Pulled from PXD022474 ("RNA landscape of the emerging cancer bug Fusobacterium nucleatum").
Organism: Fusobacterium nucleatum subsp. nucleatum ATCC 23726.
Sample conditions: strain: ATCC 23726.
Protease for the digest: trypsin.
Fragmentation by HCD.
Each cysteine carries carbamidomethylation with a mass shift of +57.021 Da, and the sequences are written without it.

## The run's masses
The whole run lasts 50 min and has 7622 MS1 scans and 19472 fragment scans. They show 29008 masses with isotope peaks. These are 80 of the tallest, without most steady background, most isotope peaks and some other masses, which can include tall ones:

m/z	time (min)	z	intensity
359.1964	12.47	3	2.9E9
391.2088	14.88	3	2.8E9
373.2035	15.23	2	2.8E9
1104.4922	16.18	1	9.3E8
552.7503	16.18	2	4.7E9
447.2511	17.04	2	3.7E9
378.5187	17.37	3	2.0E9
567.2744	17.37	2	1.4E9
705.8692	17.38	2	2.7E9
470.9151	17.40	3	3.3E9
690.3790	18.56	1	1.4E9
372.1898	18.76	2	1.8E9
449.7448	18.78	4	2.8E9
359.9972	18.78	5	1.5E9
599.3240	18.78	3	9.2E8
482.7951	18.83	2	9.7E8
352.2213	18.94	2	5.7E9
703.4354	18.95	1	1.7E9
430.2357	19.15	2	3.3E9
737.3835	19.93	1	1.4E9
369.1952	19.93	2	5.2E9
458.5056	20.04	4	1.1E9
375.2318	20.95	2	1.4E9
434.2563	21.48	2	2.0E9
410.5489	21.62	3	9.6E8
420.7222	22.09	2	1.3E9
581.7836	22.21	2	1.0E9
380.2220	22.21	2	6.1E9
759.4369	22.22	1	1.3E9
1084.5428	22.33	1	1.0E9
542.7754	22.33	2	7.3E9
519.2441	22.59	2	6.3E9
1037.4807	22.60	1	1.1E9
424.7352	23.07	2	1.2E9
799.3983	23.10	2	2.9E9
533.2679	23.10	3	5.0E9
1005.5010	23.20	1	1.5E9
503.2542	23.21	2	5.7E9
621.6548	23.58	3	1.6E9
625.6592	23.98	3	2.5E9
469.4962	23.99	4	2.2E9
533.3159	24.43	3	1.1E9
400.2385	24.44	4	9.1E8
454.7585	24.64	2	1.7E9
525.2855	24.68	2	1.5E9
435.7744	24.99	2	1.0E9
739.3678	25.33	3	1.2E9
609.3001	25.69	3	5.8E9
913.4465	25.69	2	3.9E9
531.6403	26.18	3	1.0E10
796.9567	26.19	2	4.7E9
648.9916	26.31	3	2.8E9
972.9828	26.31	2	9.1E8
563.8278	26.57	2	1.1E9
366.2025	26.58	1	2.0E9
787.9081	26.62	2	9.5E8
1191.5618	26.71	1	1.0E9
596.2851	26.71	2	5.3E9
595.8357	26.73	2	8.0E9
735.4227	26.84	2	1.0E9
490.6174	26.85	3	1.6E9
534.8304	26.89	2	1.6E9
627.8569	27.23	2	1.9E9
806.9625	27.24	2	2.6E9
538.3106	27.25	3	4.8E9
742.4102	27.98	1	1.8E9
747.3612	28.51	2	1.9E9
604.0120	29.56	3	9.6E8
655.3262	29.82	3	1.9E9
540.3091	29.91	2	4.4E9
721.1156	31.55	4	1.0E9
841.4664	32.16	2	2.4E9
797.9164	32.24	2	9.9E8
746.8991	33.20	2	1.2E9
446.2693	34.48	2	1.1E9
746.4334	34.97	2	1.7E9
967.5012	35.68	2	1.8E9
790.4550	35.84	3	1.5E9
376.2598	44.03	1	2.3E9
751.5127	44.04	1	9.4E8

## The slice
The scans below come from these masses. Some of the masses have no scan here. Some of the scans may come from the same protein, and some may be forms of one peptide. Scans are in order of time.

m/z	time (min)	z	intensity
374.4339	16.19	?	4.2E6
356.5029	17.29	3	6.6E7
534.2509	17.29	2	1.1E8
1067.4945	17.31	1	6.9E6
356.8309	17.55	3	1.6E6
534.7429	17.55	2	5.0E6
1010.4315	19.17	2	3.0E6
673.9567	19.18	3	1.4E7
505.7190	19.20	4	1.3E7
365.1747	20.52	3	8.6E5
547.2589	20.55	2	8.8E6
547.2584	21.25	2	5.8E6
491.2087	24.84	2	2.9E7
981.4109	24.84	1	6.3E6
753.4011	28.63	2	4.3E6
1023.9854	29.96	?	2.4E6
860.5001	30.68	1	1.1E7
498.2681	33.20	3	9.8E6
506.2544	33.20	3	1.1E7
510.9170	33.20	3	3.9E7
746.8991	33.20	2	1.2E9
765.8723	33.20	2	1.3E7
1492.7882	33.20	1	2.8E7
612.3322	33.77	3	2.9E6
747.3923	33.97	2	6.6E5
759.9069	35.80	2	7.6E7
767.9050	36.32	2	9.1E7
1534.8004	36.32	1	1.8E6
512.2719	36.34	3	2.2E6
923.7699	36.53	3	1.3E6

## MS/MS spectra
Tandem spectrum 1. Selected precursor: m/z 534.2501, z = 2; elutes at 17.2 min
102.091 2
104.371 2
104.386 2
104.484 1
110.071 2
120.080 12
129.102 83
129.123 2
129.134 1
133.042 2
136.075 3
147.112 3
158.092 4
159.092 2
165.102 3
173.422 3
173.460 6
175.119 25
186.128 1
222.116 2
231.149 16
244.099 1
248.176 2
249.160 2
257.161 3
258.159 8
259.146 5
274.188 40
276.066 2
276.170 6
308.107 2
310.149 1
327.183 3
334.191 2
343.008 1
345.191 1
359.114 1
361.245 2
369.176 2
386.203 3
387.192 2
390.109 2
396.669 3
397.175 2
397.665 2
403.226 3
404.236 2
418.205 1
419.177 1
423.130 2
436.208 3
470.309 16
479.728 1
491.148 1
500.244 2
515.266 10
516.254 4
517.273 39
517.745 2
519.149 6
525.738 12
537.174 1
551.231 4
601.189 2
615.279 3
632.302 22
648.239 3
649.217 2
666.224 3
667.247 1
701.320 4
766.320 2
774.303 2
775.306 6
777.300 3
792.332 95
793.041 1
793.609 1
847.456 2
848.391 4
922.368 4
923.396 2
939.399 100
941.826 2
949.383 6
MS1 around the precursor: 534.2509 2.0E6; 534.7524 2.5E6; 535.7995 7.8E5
Fragment assignments: 175.119: y1 | 274.188: y2 | 403.226: y3 | 517.273: y4 | 632.302: y5 | 792.332: y6 | 396.669: y6++ | 939.399: y7 | 276.170: b2 | 436.208: b3 | 551.231: b4 | 397.665: b6++ | 158.092: y1-NH3 | 257.161: y2-NH3 | 386.203: y3-NH3 | 500.244: y4-NH3 | 615.279: y5-NH3 | 775.306: y6-NH3 | 922.368: y7-NH3 | 258.159: b2-H2O | 259.146: b2-NH3 | 419.177: b3-NH3 | 648.239: b5-NH3 | 777.300: b6-NH3 | 248.176: a2 | 525.738: precursor-NH3++ | 276.066: internal-CD | 308.107: internal-FC | 390.109: internal-CDN | 519.149: internal-CDNE | 537.174: internal-FCDN | 120.080: imm F | 133.042: imm C(cam)
Call: KFCDNEVR
Assignment confidence: secure
Also possible: n/a
Source protein: Acyl-CoA dehydrogenase, C-terminal domain protein (acdA, D5REL3)

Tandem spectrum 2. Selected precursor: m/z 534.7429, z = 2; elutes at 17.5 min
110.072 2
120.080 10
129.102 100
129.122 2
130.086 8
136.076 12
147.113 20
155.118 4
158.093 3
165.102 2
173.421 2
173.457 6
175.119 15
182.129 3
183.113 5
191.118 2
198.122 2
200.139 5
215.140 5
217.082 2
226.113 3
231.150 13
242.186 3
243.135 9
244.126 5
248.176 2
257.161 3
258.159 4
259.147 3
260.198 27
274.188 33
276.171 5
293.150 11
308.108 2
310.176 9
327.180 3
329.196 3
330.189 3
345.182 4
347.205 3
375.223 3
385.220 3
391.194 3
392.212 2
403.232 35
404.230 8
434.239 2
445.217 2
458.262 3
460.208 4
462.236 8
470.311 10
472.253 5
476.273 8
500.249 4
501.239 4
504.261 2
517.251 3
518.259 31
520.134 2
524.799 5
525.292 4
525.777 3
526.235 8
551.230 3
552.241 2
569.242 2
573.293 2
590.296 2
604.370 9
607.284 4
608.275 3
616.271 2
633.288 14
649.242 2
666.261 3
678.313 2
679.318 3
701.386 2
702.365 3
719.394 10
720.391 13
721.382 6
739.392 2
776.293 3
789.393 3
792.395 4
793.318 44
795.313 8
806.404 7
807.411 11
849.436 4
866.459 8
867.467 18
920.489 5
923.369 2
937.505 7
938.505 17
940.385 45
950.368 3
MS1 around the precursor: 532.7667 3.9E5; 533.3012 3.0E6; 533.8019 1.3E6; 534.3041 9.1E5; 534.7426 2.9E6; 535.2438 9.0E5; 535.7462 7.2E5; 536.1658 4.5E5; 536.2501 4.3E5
Relative to scan 1, this peptide measures about 0.99 Da heavier. Recurring here: that scan's b2, b4, y1, y2 and y3. Moved by the same mass: that scan's y4 to 518.259, y5 to 633.288, y6 to 793.318, y7 to 940.385.
Fragment assignments: 175.119: y1 | 274.188: y2 | 403.232: y3 | 518.259: y4 | 633.288: y5 | 793.318: y6 | 940.385: y7 | 276.171: b2 | 551.230: b4 | 666.261: b5 | 158.093: y1-NH3 | 257.161: y2-NH3 | 385.220: y3-H2O | 500.249: y4-H2O | 776.293: y6-NH3 | 258.159: b2-H2O | 259.147: b2-NH3 | 248.176: a2 | 526.235: precursor-NH3++ | 520.134: internal-CDN[Deamidated]E | 120.080: imm F
Call: KFCDN[Deamidated]EVR
Assignment confidence: secure
Also possible: n/a
Source protein: Acyl-CoA dehydrogenase, C-terminal domain protein (acdA, D5REL3)

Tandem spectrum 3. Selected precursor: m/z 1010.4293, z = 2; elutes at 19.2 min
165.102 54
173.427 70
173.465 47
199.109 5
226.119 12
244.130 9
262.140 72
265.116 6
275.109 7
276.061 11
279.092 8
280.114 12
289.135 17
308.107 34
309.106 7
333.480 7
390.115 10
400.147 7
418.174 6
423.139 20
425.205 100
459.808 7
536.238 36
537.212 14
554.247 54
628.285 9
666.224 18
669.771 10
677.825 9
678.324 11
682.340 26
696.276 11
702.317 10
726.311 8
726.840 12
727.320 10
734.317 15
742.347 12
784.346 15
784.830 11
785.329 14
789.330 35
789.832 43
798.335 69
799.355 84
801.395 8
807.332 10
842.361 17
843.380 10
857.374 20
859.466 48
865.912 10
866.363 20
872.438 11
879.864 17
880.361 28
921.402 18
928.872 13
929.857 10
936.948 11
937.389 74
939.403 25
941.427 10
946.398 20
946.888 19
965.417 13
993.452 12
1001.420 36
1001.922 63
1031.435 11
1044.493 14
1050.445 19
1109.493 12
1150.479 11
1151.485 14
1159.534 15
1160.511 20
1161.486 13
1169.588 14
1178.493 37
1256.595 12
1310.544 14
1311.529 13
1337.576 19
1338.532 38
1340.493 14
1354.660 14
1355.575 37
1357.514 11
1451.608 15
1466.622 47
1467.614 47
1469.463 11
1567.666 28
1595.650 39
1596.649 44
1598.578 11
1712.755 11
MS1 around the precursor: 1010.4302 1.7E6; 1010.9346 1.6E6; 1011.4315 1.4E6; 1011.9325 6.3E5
Fragment assignments: 262.140: y2 | 425.205: y3 | 554.247: y4 | 682.340: y5 | 842.361: y6 | 628.285: y9++ | 1354.660: y10 | 677.825: y10++ | 742.347: y11++ | 799.355: y12++ | 1712.755: y13 | 308.107: b2 | 423.139: b3 | 666.224: b5 | 921.402: b7 | 1050.445: b8 | 1178.493: b9 | 1338.532: b10 | 669.771: b10++ | 1466.622: b11 | 1595.650: b12 | 798.335: b12++ | 879.864: b13++ | 937.389: b14++ | 244.130: y2-H2O | 536.238: y4-H2O | 537.212: y4-NH3 | 789.330: b12-H2O++ | 789.832: b12-NH3++ | 928.872: b14-NH3++ | 280.114: a2 | 1567.666: a12 | 1001.420: precursor-H2O++ | 1001.922: precursor-NH3++ | 289.135: internal-CK | 418.174: internal-CKE | 678.324: y10++ isotope | 880.361: b13++ isotope | 1467.614: b11 isotope | 1596.649: b12 isotope
Call: FCDNEVREQCKEYDK
Assignment confidence: secure
Also possible: n/a
Source protein: Acyl-CoA dehydrogenase, C-terminal domain protein (acdA, D5REL3)

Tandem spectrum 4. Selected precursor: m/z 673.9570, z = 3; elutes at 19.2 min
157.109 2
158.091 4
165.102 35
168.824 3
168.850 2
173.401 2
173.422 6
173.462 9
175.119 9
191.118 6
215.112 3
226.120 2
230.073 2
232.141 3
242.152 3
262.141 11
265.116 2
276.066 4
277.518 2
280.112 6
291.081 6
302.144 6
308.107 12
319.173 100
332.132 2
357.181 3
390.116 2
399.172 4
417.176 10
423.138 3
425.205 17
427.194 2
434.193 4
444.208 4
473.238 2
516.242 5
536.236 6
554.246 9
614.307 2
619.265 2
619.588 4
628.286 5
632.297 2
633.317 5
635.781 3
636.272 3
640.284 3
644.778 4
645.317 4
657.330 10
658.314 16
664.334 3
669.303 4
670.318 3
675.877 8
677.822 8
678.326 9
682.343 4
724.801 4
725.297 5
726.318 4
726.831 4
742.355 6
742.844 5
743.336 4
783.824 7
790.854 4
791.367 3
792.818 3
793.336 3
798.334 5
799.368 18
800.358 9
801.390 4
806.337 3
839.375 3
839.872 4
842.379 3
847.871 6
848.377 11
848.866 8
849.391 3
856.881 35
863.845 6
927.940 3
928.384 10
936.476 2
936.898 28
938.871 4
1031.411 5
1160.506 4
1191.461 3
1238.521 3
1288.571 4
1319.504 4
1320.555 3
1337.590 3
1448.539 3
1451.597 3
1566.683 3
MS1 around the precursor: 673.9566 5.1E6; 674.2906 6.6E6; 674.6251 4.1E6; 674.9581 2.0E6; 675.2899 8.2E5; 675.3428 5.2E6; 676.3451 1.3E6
Same neutral mass as scan 3, in a different charge state and at about the same time. Recurring here: scan 3's y3, y4, y5, y6, y9++, y10++, y11++ and y12++.
Fragment assignments: 262.141: y2 | 425.205: y3 | 554.246: y4 | 682.343: y5 | 842.379: y6 | 628.286: y9++ | 677.822: y10++ | 742.355: y11++ | 799.368: y12++ | 856.881: y13++ | 936.898: y14++ | 308.107: b2 | 423.138: b3 | 798.334: b12++ | 536.236: y4-H2O | 664.334: y5-H2O | 790.854: y12-NH3++ | 847.871: y13-H2O++ | 848.377: y13-NH3++ | 724.801: b11-H2O++ | 725.297: b11-NH3++ | 928.384: b14-H2O++ | 280.112: a2 | 678.326: y10++ isotope
Call: FCDNEVREQCKEYDK
Assignment confidence: secure
Also possible: n/a
Source protein: Acyl-CoA dehydrogenase, C-terminal domain protein (acdA, D5REL3)

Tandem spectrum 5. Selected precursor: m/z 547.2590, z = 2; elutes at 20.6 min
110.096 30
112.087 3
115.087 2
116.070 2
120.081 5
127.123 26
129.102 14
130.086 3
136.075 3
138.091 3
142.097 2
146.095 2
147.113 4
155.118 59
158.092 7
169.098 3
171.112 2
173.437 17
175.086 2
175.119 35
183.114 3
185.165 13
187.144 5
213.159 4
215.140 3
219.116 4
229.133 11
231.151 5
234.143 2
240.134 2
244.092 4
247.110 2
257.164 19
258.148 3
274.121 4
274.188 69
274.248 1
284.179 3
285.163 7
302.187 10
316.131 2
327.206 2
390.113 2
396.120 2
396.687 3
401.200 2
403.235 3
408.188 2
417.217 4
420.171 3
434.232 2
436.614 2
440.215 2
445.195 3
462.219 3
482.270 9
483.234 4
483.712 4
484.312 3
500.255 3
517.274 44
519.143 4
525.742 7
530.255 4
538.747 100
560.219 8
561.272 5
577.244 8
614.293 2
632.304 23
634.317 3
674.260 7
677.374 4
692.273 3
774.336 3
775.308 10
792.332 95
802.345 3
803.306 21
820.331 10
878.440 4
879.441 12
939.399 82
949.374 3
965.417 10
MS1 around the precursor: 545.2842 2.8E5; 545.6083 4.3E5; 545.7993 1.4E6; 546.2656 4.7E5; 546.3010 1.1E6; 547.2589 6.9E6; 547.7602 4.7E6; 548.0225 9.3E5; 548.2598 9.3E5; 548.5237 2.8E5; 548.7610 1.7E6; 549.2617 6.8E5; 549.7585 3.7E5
Relative to scan 1, the neutral mass is about 26.02 Da heavier. The peaks in common include that scan's y1, y2, y3, y4, y5, y6 and y7. Shifted by that mass: that scan's b2 to 302.187, b3 to 462.219, b4 to 577.244.
Fragment assignments: 175.119: y1 | 274.188: y2 | 403.235: y3 | 517.274: y4 | 632.304: y5 | 792.332: y6 | 939.399: y7 | 155.118: b1 | 302.187: b2 | 462.219: b3 | 577.244: b4 | 820.331: b6 | 158.092: y1-NH3 | 257.164: y2-NH3 | 500.255: y4-NH3 | 614.293: y5-H2O | 775.308: y6-NH3 | 284.179: b2-H2O | 285.163: b2-NH3 | 445.195: b3-NH3 | 560.219: b4-NH3 | 674.260: b5-NH3 | 803.306: b6-NH3 | 127.123: a1 | 538.747: precursor-NH3++ | 244.092: internal-NE | 112.087: imm R-NH3 | 120.081: imm F
Call: [Delta:H(2)C(2)]-KFCDNEVR
Assignment confidence: probable
Also possible: n/a
Source protein: Acyl-CoA dehydrogenase, C-terminal domain protein (acdA, D5REL3)

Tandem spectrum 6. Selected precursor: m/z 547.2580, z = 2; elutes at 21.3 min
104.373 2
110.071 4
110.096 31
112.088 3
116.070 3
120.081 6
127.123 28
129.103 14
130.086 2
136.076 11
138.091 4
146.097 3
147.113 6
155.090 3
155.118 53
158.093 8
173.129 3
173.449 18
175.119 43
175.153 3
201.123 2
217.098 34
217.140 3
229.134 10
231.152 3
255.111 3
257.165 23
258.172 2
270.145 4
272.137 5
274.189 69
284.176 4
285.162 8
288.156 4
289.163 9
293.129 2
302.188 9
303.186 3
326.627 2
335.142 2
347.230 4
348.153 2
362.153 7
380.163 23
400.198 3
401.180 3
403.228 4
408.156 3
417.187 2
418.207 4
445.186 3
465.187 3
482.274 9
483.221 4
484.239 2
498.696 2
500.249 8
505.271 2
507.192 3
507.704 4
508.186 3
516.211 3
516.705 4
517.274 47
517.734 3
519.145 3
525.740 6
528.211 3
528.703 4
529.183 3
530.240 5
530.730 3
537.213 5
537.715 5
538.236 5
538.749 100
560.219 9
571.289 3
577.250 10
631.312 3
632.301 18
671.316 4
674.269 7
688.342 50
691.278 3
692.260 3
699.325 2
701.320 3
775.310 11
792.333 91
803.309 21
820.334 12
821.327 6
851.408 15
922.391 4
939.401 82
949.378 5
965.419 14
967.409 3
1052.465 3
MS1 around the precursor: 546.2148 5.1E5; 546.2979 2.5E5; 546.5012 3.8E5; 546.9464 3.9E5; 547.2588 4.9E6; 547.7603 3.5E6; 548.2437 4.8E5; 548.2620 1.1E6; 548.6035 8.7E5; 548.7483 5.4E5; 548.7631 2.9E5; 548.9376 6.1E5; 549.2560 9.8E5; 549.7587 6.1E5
The same precursor as scan 5. Recurring here: scan 5's b6, y1, y2, y3, y4, y5, y6 and y7.
Fragment assignments: 175.119: y1 | 274.189: y2 | 403.228: y3 | 517.274: y4 | 632.301: y5 | 792.333: y6 | 939.401: y7 | 155.118: b1 | 302.188: b2 | 577.250: b4 | 820.334: b6 | 158.093: y1-NH3 | 257.165: y2-NH3 | 500.249: y4-NH3 | 775.310: y6-NH3 | 284.176: b2-H2O | 285.162: b2-NH3 | 445.186: b3-NH3 | 560.219: b4-NH3 | 674.269: b5-NH3 | 803.309: b6-NH3 | 127.123: a1 | 538.749: precursor-NH3++ | 112.088: imm R-NH3 | 120.081: imm F
Call: [Delta:H(2)C(2)]-KFCDNEVR
Assignment confidence: probable
Also possible: n/a
Source protein: Acyl-CoA dehydrogenase, C-terminal domain protein (acdA, D5REL3)

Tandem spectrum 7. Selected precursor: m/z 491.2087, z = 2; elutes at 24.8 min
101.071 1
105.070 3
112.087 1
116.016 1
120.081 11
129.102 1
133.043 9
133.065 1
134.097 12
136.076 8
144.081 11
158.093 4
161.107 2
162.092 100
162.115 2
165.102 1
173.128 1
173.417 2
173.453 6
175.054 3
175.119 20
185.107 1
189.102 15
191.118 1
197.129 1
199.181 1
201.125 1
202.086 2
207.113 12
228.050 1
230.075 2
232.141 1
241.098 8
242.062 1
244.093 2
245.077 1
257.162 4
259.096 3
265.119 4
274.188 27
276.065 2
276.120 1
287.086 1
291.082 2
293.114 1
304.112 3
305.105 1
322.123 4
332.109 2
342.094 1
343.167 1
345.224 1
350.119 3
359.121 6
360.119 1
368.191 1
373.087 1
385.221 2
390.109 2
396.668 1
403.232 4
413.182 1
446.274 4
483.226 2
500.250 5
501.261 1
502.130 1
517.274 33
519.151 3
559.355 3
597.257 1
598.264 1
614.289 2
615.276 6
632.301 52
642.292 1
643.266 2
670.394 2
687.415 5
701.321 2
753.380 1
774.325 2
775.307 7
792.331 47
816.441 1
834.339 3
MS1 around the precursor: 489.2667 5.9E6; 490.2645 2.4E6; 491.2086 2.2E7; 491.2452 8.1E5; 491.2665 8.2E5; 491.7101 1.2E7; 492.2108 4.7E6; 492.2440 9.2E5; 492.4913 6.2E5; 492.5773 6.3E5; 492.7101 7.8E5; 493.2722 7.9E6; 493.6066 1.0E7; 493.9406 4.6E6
Compared with scan 1, the neutral mass is about 86.08 Da lighter. Shared peaks include scan 1's y1, y2, y3, y4, y5, y6 and y6++. Shifted by that mass: scan 1's b3 to 350.119 (b2 here).
Fragment assignments: 175.119: y1 | 274.188: y2 | 403.232: y3 | 517.274: y4 | 632.301: y5 | 792.331: y6 | 396.668: y6++ | 350.119: b2 | 158.093: y1-NH3 | 257.162: y2-NH3 | 385.221: y3-H2O | 500.250: y4-NH3 | 614.289: y5-H2O | 615.276: y5-NH3 | 774.325: y6-H2O | 775.307: y6-NH3 | 332.109: b2-H2O | 162.092: a1 | 322.123: a2 | 230.075: internal-DN | 244.093: internal-NE | 276.065: internal-CD | 359.121: internal-DNE | 390.109: internal-CDN | 519.151: internal-CDNE | 112.087: imm R-NH3 | 120.081: imm F | 133.043: imm C(cam)
Call: [Acetyl]-FCDNEVR
Assignment confidence: probable
Also possible: n/a
Source protein: Acyl-CoA dehydrogenase, C-terminal domain protein (acdA, D5REL3)

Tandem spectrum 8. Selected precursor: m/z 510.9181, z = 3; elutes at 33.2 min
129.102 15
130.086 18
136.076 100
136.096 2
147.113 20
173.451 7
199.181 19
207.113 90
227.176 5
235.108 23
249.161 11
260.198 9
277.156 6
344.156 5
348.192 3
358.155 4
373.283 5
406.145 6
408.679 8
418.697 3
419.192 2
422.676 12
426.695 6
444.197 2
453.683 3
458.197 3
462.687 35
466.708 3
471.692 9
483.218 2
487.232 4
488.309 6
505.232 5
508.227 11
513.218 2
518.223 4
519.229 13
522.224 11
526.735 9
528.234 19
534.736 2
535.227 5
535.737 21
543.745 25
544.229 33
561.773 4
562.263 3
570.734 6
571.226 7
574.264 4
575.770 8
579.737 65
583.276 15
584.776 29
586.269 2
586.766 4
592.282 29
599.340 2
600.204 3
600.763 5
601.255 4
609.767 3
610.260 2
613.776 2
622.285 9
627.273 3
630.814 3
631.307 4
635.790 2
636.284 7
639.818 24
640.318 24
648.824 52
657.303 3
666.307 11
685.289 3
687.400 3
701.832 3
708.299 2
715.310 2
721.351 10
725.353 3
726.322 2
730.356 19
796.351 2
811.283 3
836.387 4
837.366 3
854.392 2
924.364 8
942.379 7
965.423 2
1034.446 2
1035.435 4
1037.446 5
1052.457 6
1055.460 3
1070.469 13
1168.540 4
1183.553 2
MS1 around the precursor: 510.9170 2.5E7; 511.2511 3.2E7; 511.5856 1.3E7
Fragment assignments: 147.113: y1 | 260.198: y2 | 373.283: y3 | 488.309: y4 | 687.400: y6 | 1070.469: y9 | 535.737: y9++ | 1183.553: y10 | 592.282: y10++ | 648.824: y11++ | 730.356: y12++ | 235.108: b2 | 348.192: b3 | 129.102: y1-H2O | 130.086: y1-NH3 | 599.340: y5-NH3 | 965.423: y8-H2O | 483.218: y8-H2O++ | 1052.457: y9-H2O | 526.735: y9-H2O++ | 583.276: y10-H2O++ | 639.818: y11-H2O++ | 640.318: y11-NH3++ | 721.351: y12-H2O++ | 207.113: a2 | 199.181: internal-LI-CO | 227.176: internal-LI | 249.161: internal-YL-CO | 277.156: internal-YL | 136.076: imm Y
Call: AYLISEEAQDLLK with a calcium ion in place of two protons (+37.947 Da); the site is not settled
Assignment confidence: probable
Also possible: n/a
Source protein: Acyl-CoA dehydrogenase, C-terminal domain protein (acdA, D5REL3)

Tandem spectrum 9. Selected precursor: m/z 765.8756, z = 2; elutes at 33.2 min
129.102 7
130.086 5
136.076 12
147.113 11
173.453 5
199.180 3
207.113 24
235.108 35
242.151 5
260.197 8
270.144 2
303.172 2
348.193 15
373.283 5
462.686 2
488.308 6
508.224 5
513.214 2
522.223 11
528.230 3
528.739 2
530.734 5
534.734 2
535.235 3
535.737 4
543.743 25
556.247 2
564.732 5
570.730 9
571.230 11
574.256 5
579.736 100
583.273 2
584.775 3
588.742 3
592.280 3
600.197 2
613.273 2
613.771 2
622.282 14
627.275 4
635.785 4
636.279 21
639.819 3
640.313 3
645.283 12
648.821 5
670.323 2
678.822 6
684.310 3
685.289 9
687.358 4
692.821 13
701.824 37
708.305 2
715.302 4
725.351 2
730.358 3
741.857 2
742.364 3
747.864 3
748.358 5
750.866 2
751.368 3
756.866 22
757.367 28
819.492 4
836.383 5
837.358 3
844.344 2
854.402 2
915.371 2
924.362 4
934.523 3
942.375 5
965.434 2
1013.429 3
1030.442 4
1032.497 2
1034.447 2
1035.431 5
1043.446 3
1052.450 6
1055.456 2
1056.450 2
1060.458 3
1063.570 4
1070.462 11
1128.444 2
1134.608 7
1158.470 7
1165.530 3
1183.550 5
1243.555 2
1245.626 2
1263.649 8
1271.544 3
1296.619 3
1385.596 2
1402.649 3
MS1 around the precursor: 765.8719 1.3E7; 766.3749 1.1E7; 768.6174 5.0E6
Same neutral mass as scan 8, in a different charge state and at about the same time. A modification may sit on another residue here, which would move the fragments between the two sites. The peaks in common include scan 8's y3, y4, y9, y9++, y10, y10++, y11++ and y12++.
Fragment assignments: 147.113: y1 | 260.197: y2 | 373.283: y3 | 488.308: y4 | 1070.462: y9 | 535.737: y9++ | 1183.550: y10 | 592.280: y10++ | 1296.619: y11 | 648.821: y11++ | 730.358: y12++ | 235.108: b2 | 348.193: b3 | 715.302: b6 | 844.344: b7 | 915.371: b8 | 1043.446: b9 | 1158.470: b10 | 1271.544: b11 | 129.102: y1-H2O | 130.086: y1-NH3 | 965.434: y8-H2O | 1052.450: y9-H2O | 1165.530: y10-H2O | 583.273: y10-H2O++ | 639.819: y11-H2O++ | 640.313: y11-NH3++ | 207.113: a2 | 1243.555: a11 | 756.866: precursor-H2O++ | 757.367: precursor-NH3++ | 136.076: imm Y
Call: AYLISEEAQDLLK, carrying a potassium ion in place of a proton (+37.956 Da) at an undetermined site
Assignment confidence: probable
Also possible: n/a
Source protein: Acyl-CoA dehydrogenase, C-terminal domain protein (acdA, D5REL3)

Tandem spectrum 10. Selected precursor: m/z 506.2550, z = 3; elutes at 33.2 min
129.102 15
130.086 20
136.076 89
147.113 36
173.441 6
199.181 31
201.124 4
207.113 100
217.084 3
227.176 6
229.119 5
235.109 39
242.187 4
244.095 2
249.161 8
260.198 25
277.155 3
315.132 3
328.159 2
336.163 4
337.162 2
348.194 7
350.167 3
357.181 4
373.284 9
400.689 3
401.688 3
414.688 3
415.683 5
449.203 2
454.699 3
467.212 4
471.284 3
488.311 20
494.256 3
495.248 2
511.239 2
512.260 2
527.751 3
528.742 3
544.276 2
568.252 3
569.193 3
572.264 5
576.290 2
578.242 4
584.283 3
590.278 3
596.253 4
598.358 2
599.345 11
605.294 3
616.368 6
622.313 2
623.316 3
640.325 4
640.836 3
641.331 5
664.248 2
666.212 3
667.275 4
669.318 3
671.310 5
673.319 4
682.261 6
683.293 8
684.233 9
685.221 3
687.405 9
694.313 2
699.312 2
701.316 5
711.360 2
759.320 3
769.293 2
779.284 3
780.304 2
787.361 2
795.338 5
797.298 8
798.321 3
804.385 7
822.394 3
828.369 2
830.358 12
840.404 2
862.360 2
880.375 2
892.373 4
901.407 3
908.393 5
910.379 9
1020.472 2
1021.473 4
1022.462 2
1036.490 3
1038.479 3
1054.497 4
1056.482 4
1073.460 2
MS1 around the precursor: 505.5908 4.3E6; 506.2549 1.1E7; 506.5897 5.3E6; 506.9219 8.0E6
Relative to scan 8, the neutral mass is about 13.99 Da lighter. Shared peaks include that scan's b2, b3, y1, y2, y3, y4 and y6. Moved by the same mass, divided by the ion's charge: scan 8's y9 to 1056.482, y9++ to 528.742.
Fragment assignments: 147.113: y1 | 260.198: y2 | 373.284: y3 | 488.311: y4 | 616.368: y5 | 687.405: y6 | 840.404: y7 | 1056.482: y9 | 528.742: y9++ | 235.109: b2 | 348.194: b3 | 830.358: b7 | 129.102: y1-H2O | 130.086: y1-NH3 | 242.187: y2-H2O | 471.284: y4-NH3 | 598.358: y5-H2O | 599.345: y5-NH3 | 822.394: y7-H2O | 1038.479: y9-H2O | 576.290: y10-H2O++ | 207.113: a2 | 199.181: internal-LI-CO | 201.124: internal-IS | 217.084: internal-SE | 227.176: internal-LI | 229.119: internal-DL | 244.095: internal-QD | 249.161: internal-YL-CO | 277.155: internal-YL | 315.132: internal-AQD | 357.181: internal-QDL | 136.076: imm Y
Call: AYLISEEAQDLLK with an aluminium ion in place of three protons (+23.958 Da) (unlocalised)
Assignment confidence: probable
Also possible: n/a
Source protein: Acyl-CoA dehydrogenase, C-terminal domain protein (acdA, D5REL3)

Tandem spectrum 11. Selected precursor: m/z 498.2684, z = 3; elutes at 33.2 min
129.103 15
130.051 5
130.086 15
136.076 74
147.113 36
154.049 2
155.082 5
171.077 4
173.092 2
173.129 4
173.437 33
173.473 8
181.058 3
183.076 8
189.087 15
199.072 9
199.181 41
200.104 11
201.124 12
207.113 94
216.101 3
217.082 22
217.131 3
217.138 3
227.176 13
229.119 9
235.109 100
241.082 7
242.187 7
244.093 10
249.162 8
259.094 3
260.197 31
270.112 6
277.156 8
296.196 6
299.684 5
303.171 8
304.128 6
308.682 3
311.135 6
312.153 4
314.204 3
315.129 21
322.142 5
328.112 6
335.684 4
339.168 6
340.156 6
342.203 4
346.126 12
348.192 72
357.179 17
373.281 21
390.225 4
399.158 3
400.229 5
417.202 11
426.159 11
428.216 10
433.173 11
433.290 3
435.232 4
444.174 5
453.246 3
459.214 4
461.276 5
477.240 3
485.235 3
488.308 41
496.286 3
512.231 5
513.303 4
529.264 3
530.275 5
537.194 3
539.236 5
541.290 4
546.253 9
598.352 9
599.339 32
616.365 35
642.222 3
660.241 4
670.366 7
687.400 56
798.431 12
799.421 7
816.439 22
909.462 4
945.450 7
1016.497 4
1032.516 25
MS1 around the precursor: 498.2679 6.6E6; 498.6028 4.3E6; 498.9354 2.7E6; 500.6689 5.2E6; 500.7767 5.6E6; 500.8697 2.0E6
Against scan 10, this peptide measures about 23.96 Da lighter. Recurring here: that scan's b2, b3, y1, y2, y3, y4, y5 and y6. Moved by the same mass: scan 10's y7 to 816.439, y9 to 1032.516.
Fragment assignments: 147.113: y1 | 260.197: y2 | 373.281: y3 | 488.308: y4 | 616.365: y5 | 308.682: y5++ | 687.400: y6 | 816.439: y7 | 1032.516: y9 | 235.109: b2 | 348.192: b3 | 461.276: b4 | 129.103: y1-H2O | 130.086: y1-NH3 | 242.187: y2-H2O | 598.352: y5-H2O | 599.339: y5-NH3 | 299.684: y5-H2O++ | 798.431: y7-H2O | 799.421: y7-NH3 | 207.113: a2 | 173.129: internal-IS-CO | 189.087: internal-SE-CO | 199.072: internal-SE-H2O | 199.181: internal-LI-CO | 200.104: internal-AQ | 201.124: internal-IS | 217.082: internal-SE | 227.176: internal-LI | 229.119: internal-DL | 241.082: internal-EE-H2O | 244.093: internal-QD | 249.162: internal-YL-CO | 259.094: internal-EE | 277.156: internal-YL | 315.129: internal-AQD | 328.112: internal-SEE-H2O | 342.203: internal-DLL | 346.126: internal-SEE | 357.179: internal-QDL | 428.216: internal-AQDL | 444.174: internal-EAQD | 136.076: imm Y
Call: AYLISEEAQDLLK
Assignment confidence: secure
Also possible: n/a
Source protein: Acyl-CoA dehydrogenase, C-terminal domain protein (acdA, D5REL3)

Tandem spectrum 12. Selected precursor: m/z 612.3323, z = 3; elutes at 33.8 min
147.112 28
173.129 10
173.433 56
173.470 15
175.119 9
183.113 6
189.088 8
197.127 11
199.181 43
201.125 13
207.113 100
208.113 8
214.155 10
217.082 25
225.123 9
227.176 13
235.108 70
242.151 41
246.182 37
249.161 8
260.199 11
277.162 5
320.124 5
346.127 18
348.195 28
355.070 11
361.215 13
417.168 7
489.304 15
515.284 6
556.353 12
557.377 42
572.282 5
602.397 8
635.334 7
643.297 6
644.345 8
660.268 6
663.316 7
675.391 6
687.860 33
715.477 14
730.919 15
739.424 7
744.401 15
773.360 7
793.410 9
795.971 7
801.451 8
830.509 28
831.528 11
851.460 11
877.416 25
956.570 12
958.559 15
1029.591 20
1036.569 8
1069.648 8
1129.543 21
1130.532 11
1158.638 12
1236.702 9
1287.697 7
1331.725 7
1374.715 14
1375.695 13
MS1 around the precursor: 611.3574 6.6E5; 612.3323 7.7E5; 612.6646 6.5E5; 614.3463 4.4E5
Relative to scan 11, this peptide measures about 342.19 Da heavier. Shared peaks include that scan's b2, b3 and y1. Shifted by that mass: that scan's y2 to 602.397 (y5 here), y3 to 715.477 (y6 here), y4 to 830.509 (y7 here), y5 to 958.559 (y8 here), y6 to 1029.591 (y9 here).
Fragment assignments: 147.112: y1 | 246.182: y2 | 361.215: y3 | 489.304: y4 | 602.397: y5 | 715.477: y6 | 830.509: y7 | 958.559: y8 | 1029.591: y9 | 1158.638: y10 | 1287.697: y11 | 644.345: y11++ | 1374.715: y12 | 687.860: y12++ | 744.401: y13++ | 235.108: b2 | 348.195: b3 | 877.416: b8 | 635.334: y11-H2O++ | 207.113: a2 | 173.129: internal-IS-CO | 183.113: internal-IS-H2O | 189.088: internal-SE-CO | 199.181: internal-LI-CO | 201.125: internal-IS | 217.082: internal-SE | 227.176: internal-LI | 346.127: internal-SEE
Call: AYLISEEAQDLLKDVK
Assignment confidence: secure
Also possible: n/a
Source protein: Acyl-CoA dehydrogenase, C-terminal domain protein (acdA, D5REL3)

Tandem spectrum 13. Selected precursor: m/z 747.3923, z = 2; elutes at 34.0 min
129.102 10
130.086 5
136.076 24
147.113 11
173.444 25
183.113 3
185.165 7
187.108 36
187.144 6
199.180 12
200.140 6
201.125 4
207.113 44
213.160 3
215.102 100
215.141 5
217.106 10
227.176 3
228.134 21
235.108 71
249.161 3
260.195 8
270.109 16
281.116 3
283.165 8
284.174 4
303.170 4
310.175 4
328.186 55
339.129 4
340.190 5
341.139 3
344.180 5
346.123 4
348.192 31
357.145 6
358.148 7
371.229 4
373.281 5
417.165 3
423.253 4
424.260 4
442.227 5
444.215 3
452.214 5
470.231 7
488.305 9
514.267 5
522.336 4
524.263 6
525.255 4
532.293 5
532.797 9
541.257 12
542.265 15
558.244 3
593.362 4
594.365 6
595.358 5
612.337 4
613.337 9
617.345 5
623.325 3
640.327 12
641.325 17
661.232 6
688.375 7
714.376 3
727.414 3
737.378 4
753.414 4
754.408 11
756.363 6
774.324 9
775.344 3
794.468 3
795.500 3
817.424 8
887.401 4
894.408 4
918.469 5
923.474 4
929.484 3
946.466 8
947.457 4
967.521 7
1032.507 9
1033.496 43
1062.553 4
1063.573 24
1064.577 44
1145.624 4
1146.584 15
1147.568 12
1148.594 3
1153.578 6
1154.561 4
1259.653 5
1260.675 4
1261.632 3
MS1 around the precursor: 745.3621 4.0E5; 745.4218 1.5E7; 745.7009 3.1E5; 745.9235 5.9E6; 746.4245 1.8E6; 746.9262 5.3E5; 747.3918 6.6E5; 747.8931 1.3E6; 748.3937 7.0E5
Relative to scan 11, this peptide measures about 0.99 Da heavier. The peaks in common include scan 11's b2, b3, y1, y2, y3 and y4. Moved by the same mass: that scan's y5 to 617.345, y6 to 688.375, y7 to 817.424, y9 to 1033.496.
Fragment assignments: 147.113: y1 | 260.195: y2 | 373.281: y3 | 488.305: y4 | 617.345: y5 | 688.375: y6 | 817.424: y7 | 946.466: y8 | 1033.496: y9 | 1146.584: y10 | 1259.653: y11 | 235.108: b2 | 348.192: b3 | 129.102: y1-H2O | 130.086: y1-NH3 | 207.113: a2 | 346.123: internal-SEE | 136.076: imm Y
Call: AYLISEEAQ[Deamidated]DLLK
Assignment confidence: secure
Also possible: n/a
Source protein: Acyl-CoA dehydrogenase, C-terminal domain protein (acdA, D5REL3)

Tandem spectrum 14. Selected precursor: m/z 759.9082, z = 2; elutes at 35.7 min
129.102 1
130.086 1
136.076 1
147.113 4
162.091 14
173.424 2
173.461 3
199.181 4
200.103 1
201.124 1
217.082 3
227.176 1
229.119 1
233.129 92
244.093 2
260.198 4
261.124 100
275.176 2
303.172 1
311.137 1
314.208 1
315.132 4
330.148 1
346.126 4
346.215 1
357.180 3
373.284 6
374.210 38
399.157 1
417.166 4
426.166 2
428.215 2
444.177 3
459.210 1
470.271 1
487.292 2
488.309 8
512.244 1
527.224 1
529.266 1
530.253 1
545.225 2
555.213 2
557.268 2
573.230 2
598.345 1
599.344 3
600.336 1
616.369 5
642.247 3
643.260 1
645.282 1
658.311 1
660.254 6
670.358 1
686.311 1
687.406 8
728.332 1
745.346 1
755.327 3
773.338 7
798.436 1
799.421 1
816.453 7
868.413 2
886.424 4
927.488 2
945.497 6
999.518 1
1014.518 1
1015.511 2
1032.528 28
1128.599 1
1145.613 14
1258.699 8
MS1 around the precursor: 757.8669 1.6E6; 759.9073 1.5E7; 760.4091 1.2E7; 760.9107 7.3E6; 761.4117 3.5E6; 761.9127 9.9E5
Against scan 11, the neutral mass is about 26.02 Da heavier. Shared peaks include scan 11's y1, y2, y3, y4, y5, y6, y7 and y9. Moved by the same mass: scan 11's b2 to 261.124, b3 to 374.210, b4 to 487.292.
Fragment assignments: 147.113: y1 | 260.198: y2 | 373.284: y3 | 488.309: y4 | 616.369: y5 | 687.406: y6 | 816.453: y7 | 945.497: y8 | 1032.528: y9 | 1145.613: y10 | 1258.699: y11 | 261.124: b2 | 374.210: b3 | 487.292: b4 | 129.102: y1-H2O | 130.086: y1-NH3 | 599.344: y5-NH3 | 798.436: y7-H2O | 799.421: y7-NH3 | 927.488: y8-H2O | 1014.518: y9-H2O | 1015.511: y9-NH3 | 1128.599: y10-NH3 | 233.129: a2 | 346.215: a3 | 199.181: internal-LI-CO | 200.103: internal-AQ | 201.124: internal-IS | 217.082: internal-SE | 227.176: internal-LI | 229.119: internal-DL | 244.093: internal-QD | 314.208: internal-LIS | 315.132: internal-AQD | 346.126: internal-SEE | 357.180: internal-QDL | 417.166: internal-SEEA | 428.215: internal-AQDL | 444.177: internal-EAQD | 459.210: internal-ISEE | 136.076: imm Y
Call: [Delta:H(2)C(2)]-AYLISEEAQDLLK
Assignment confidence: probable
Also possible: n/a
Source protein: Acyl-CoA dehydrogenase, C-terminal domain protein (acdA, D5REL3)

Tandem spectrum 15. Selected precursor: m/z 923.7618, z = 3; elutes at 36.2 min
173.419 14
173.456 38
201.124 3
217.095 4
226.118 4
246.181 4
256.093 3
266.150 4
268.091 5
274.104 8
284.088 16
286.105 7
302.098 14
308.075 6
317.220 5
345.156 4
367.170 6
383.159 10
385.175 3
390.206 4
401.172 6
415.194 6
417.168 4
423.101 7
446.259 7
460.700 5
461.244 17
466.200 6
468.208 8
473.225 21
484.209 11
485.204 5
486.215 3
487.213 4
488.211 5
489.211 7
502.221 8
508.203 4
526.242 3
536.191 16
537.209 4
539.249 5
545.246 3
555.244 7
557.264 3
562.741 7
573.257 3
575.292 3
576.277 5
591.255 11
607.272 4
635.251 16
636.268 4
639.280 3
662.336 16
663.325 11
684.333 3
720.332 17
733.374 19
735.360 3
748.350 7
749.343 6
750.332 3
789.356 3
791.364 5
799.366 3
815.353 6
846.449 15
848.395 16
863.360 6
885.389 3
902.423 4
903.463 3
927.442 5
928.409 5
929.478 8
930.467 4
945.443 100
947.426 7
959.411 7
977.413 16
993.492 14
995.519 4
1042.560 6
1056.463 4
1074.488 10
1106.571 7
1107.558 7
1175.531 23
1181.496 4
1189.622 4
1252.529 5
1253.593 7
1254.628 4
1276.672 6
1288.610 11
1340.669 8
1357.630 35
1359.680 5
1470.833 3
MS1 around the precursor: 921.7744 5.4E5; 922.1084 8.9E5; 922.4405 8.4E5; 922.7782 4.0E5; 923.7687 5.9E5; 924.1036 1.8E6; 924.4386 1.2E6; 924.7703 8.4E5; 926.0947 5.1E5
Fragment assignments: 390.206: y4 | 461.244: y5 | 576.277: y6 | 720.332: y8 | 791.364: y9 | 848.395: y10 | 945.443: y11 | 473.225: y11++ | 1074.488: y12 | 1175.531: y13 | 1288.610: y14 | 947.426: y20++ | 308.075: b2 | 423.101: b3 | 536.191: b4 | 635.251: b5 | 748.350: b6 | 927.442: y11-H2O | 928.409: y11-NH3 | 1056.463: y12-H2O | 789.356: y16-H2O++ | 226.118: internal-PGA | 256.093: internal-SDA-H2O | 274.104: internal-SDA | 385.175: internal-TEPG | 485.204: internal-PGAGSD
Call: M[Oxidation]CDLVLAGGLGAFCLTEPGAGSDASAGR
Assignment confidence: secure
Also possible: n/a
Source protein: a variant or close relative of Acyl-CoA dehydrogenase, C-terminal domain protein (acdA, D5REL3)

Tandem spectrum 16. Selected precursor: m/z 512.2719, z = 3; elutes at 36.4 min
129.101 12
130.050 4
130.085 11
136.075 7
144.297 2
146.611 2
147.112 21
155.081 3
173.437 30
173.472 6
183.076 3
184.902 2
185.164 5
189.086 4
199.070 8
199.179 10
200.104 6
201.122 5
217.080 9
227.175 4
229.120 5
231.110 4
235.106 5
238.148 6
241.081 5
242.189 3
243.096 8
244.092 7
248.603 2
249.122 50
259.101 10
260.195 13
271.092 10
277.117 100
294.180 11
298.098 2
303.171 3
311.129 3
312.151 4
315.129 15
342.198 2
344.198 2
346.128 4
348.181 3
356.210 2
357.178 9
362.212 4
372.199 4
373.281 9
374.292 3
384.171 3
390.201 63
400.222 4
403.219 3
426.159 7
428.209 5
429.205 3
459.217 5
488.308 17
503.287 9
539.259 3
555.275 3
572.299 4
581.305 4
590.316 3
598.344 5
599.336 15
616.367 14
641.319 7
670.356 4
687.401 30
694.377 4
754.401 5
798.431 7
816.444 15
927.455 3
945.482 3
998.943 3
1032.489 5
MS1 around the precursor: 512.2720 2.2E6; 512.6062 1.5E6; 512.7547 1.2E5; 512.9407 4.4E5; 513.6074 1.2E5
Against scan 11, this peptide measures about 42.01 Da heavier. Shared peaks include scan 11's y1, y2, y3, y4, y5, y6 and y7. Shifted by that mass: that scan's b2 to 277.117, b3 to 390.201, b4 to 503.287.
Fragment assignments: 147.112: y1 | 260.195: y2 | 373.281: y3 | 488.308: y4 | 616.367: y5 | 687.401: y6 | 816.444: y7 | 945.482: y8 | 277.117: b2 | 390.201: b3 | 503.287: b4 | 590.316: b5 | 129.101: y1-H2O | 130.085: y1-NH3 | 599.336: y5-NH3 | 798.431: y7-H2O | 572.299: b5-H2O | 249.122: a2 | 362.212: a3 | 189.086: internal-SE-CO | 199.070: internal-SE-H2O | 199.179: internal-LI-CO | 200.104: internal-AQ | 201.122: internal-IS | 217.080: internal-SE | 227.175: internal-LI | 244.092: internal-QD | 315.129: internal-AQD | 357.178: internal-QDL | 428.209: internal-AQDL | 136.075: imm Y
Call: [Acetyl]-AYLISEEAQDLLK
Assignment confidence: secure
Also possible: n/a
Source protein: Acyl-CoA dehydrogenase, C-terminal domain protein (acdA, D5REL3)

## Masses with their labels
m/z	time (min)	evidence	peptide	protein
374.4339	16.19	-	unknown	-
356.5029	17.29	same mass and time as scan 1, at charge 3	KFCDNEVR	acdA
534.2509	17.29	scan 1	KFCDNEVR	acdA
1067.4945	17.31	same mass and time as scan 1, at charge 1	KFCDNEVR	acdA
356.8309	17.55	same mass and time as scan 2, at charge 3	KFCDN[Deamidated]EVR	acdA
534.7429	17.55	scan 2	KFCDN[Deamidated]EVR	acdA
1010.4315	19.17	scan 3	FCDNEVREQCKEYDK	acdA
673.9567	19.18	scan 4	FCDNEVREQCKEYDK	acdA
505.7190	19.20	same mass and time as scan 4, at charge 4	FCDNEVREQCKEYDK	acdA
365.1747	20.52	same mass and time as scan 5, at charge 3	[Delta:H(2)C(2)]-KFCDNEVR	acdA
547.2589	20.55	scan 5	[Delta:H(2)C(2)]-KFCDNEVR	acdA
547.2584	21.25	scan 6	[Delta:H(2)C(2)]-KFCDNEVR	acdA
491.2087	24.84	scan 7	[Acetyl]-FCDNEVR	acdA
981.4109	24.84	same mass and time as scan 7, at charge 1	[Acetyl]-FCDNEVR	acdA
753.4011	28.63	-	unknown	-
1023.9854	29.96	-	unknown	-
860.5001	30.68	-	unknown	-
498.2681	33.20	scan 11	AYLISEEAQDLLK	acdA
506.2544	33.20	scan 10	AYLISEEAQDLLK and an aluminium ion in place of three protons (+23.958 Da), position not fixed by the fragments	acdA
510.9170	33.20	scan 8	AYLISEEAQDLLK with a calcium ion in place of two protons (+37.947 Da); the site is not settled	acdA
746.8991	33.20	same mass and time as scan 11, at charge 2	AYLISEEAQDLLK	acdA
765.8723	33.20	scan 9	AYLISEEAQDLLK and a potassium ion in place of a proton (+37.956 Da), position not fixed by the fragments	acdA
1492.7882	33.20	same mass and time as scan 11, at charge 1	AYLISEEAQDLLK	acdA
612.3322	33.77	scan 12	AYLISEEAQDLLKDVK	acdA
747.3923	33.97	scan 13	AYLISEEAQ[Deamidated]DLLK	acdA
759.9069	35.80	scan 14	[Delta:H(2)C(2)]-AYLISEEAQDLLK	acdA
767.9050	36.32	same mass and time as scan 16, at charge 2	[Acetyl]-AYLISEEAQDLLK	acdA
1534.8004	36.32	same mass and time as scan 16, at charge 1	[Acetyl]-AYLISEEAQDLLK	acdA
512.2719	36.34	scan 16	[Acetyl]-AYLISEEAQDLLK	acdA
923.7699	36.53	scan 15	M[Oxidation]CDLVLAGGLGAFCLTEPGAGSDASAGR	a variant or close relative of acdA

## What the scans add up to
- Scans 1, 2, 3, 4, 5, 6, 7, 8, 9, 10, 11, 12, 13, 14, 15 and 16: 6 peptides of Acyl-CoA dehydrogenase, C-terminal domain protein (acdA, D5REL3) or of its close relatives.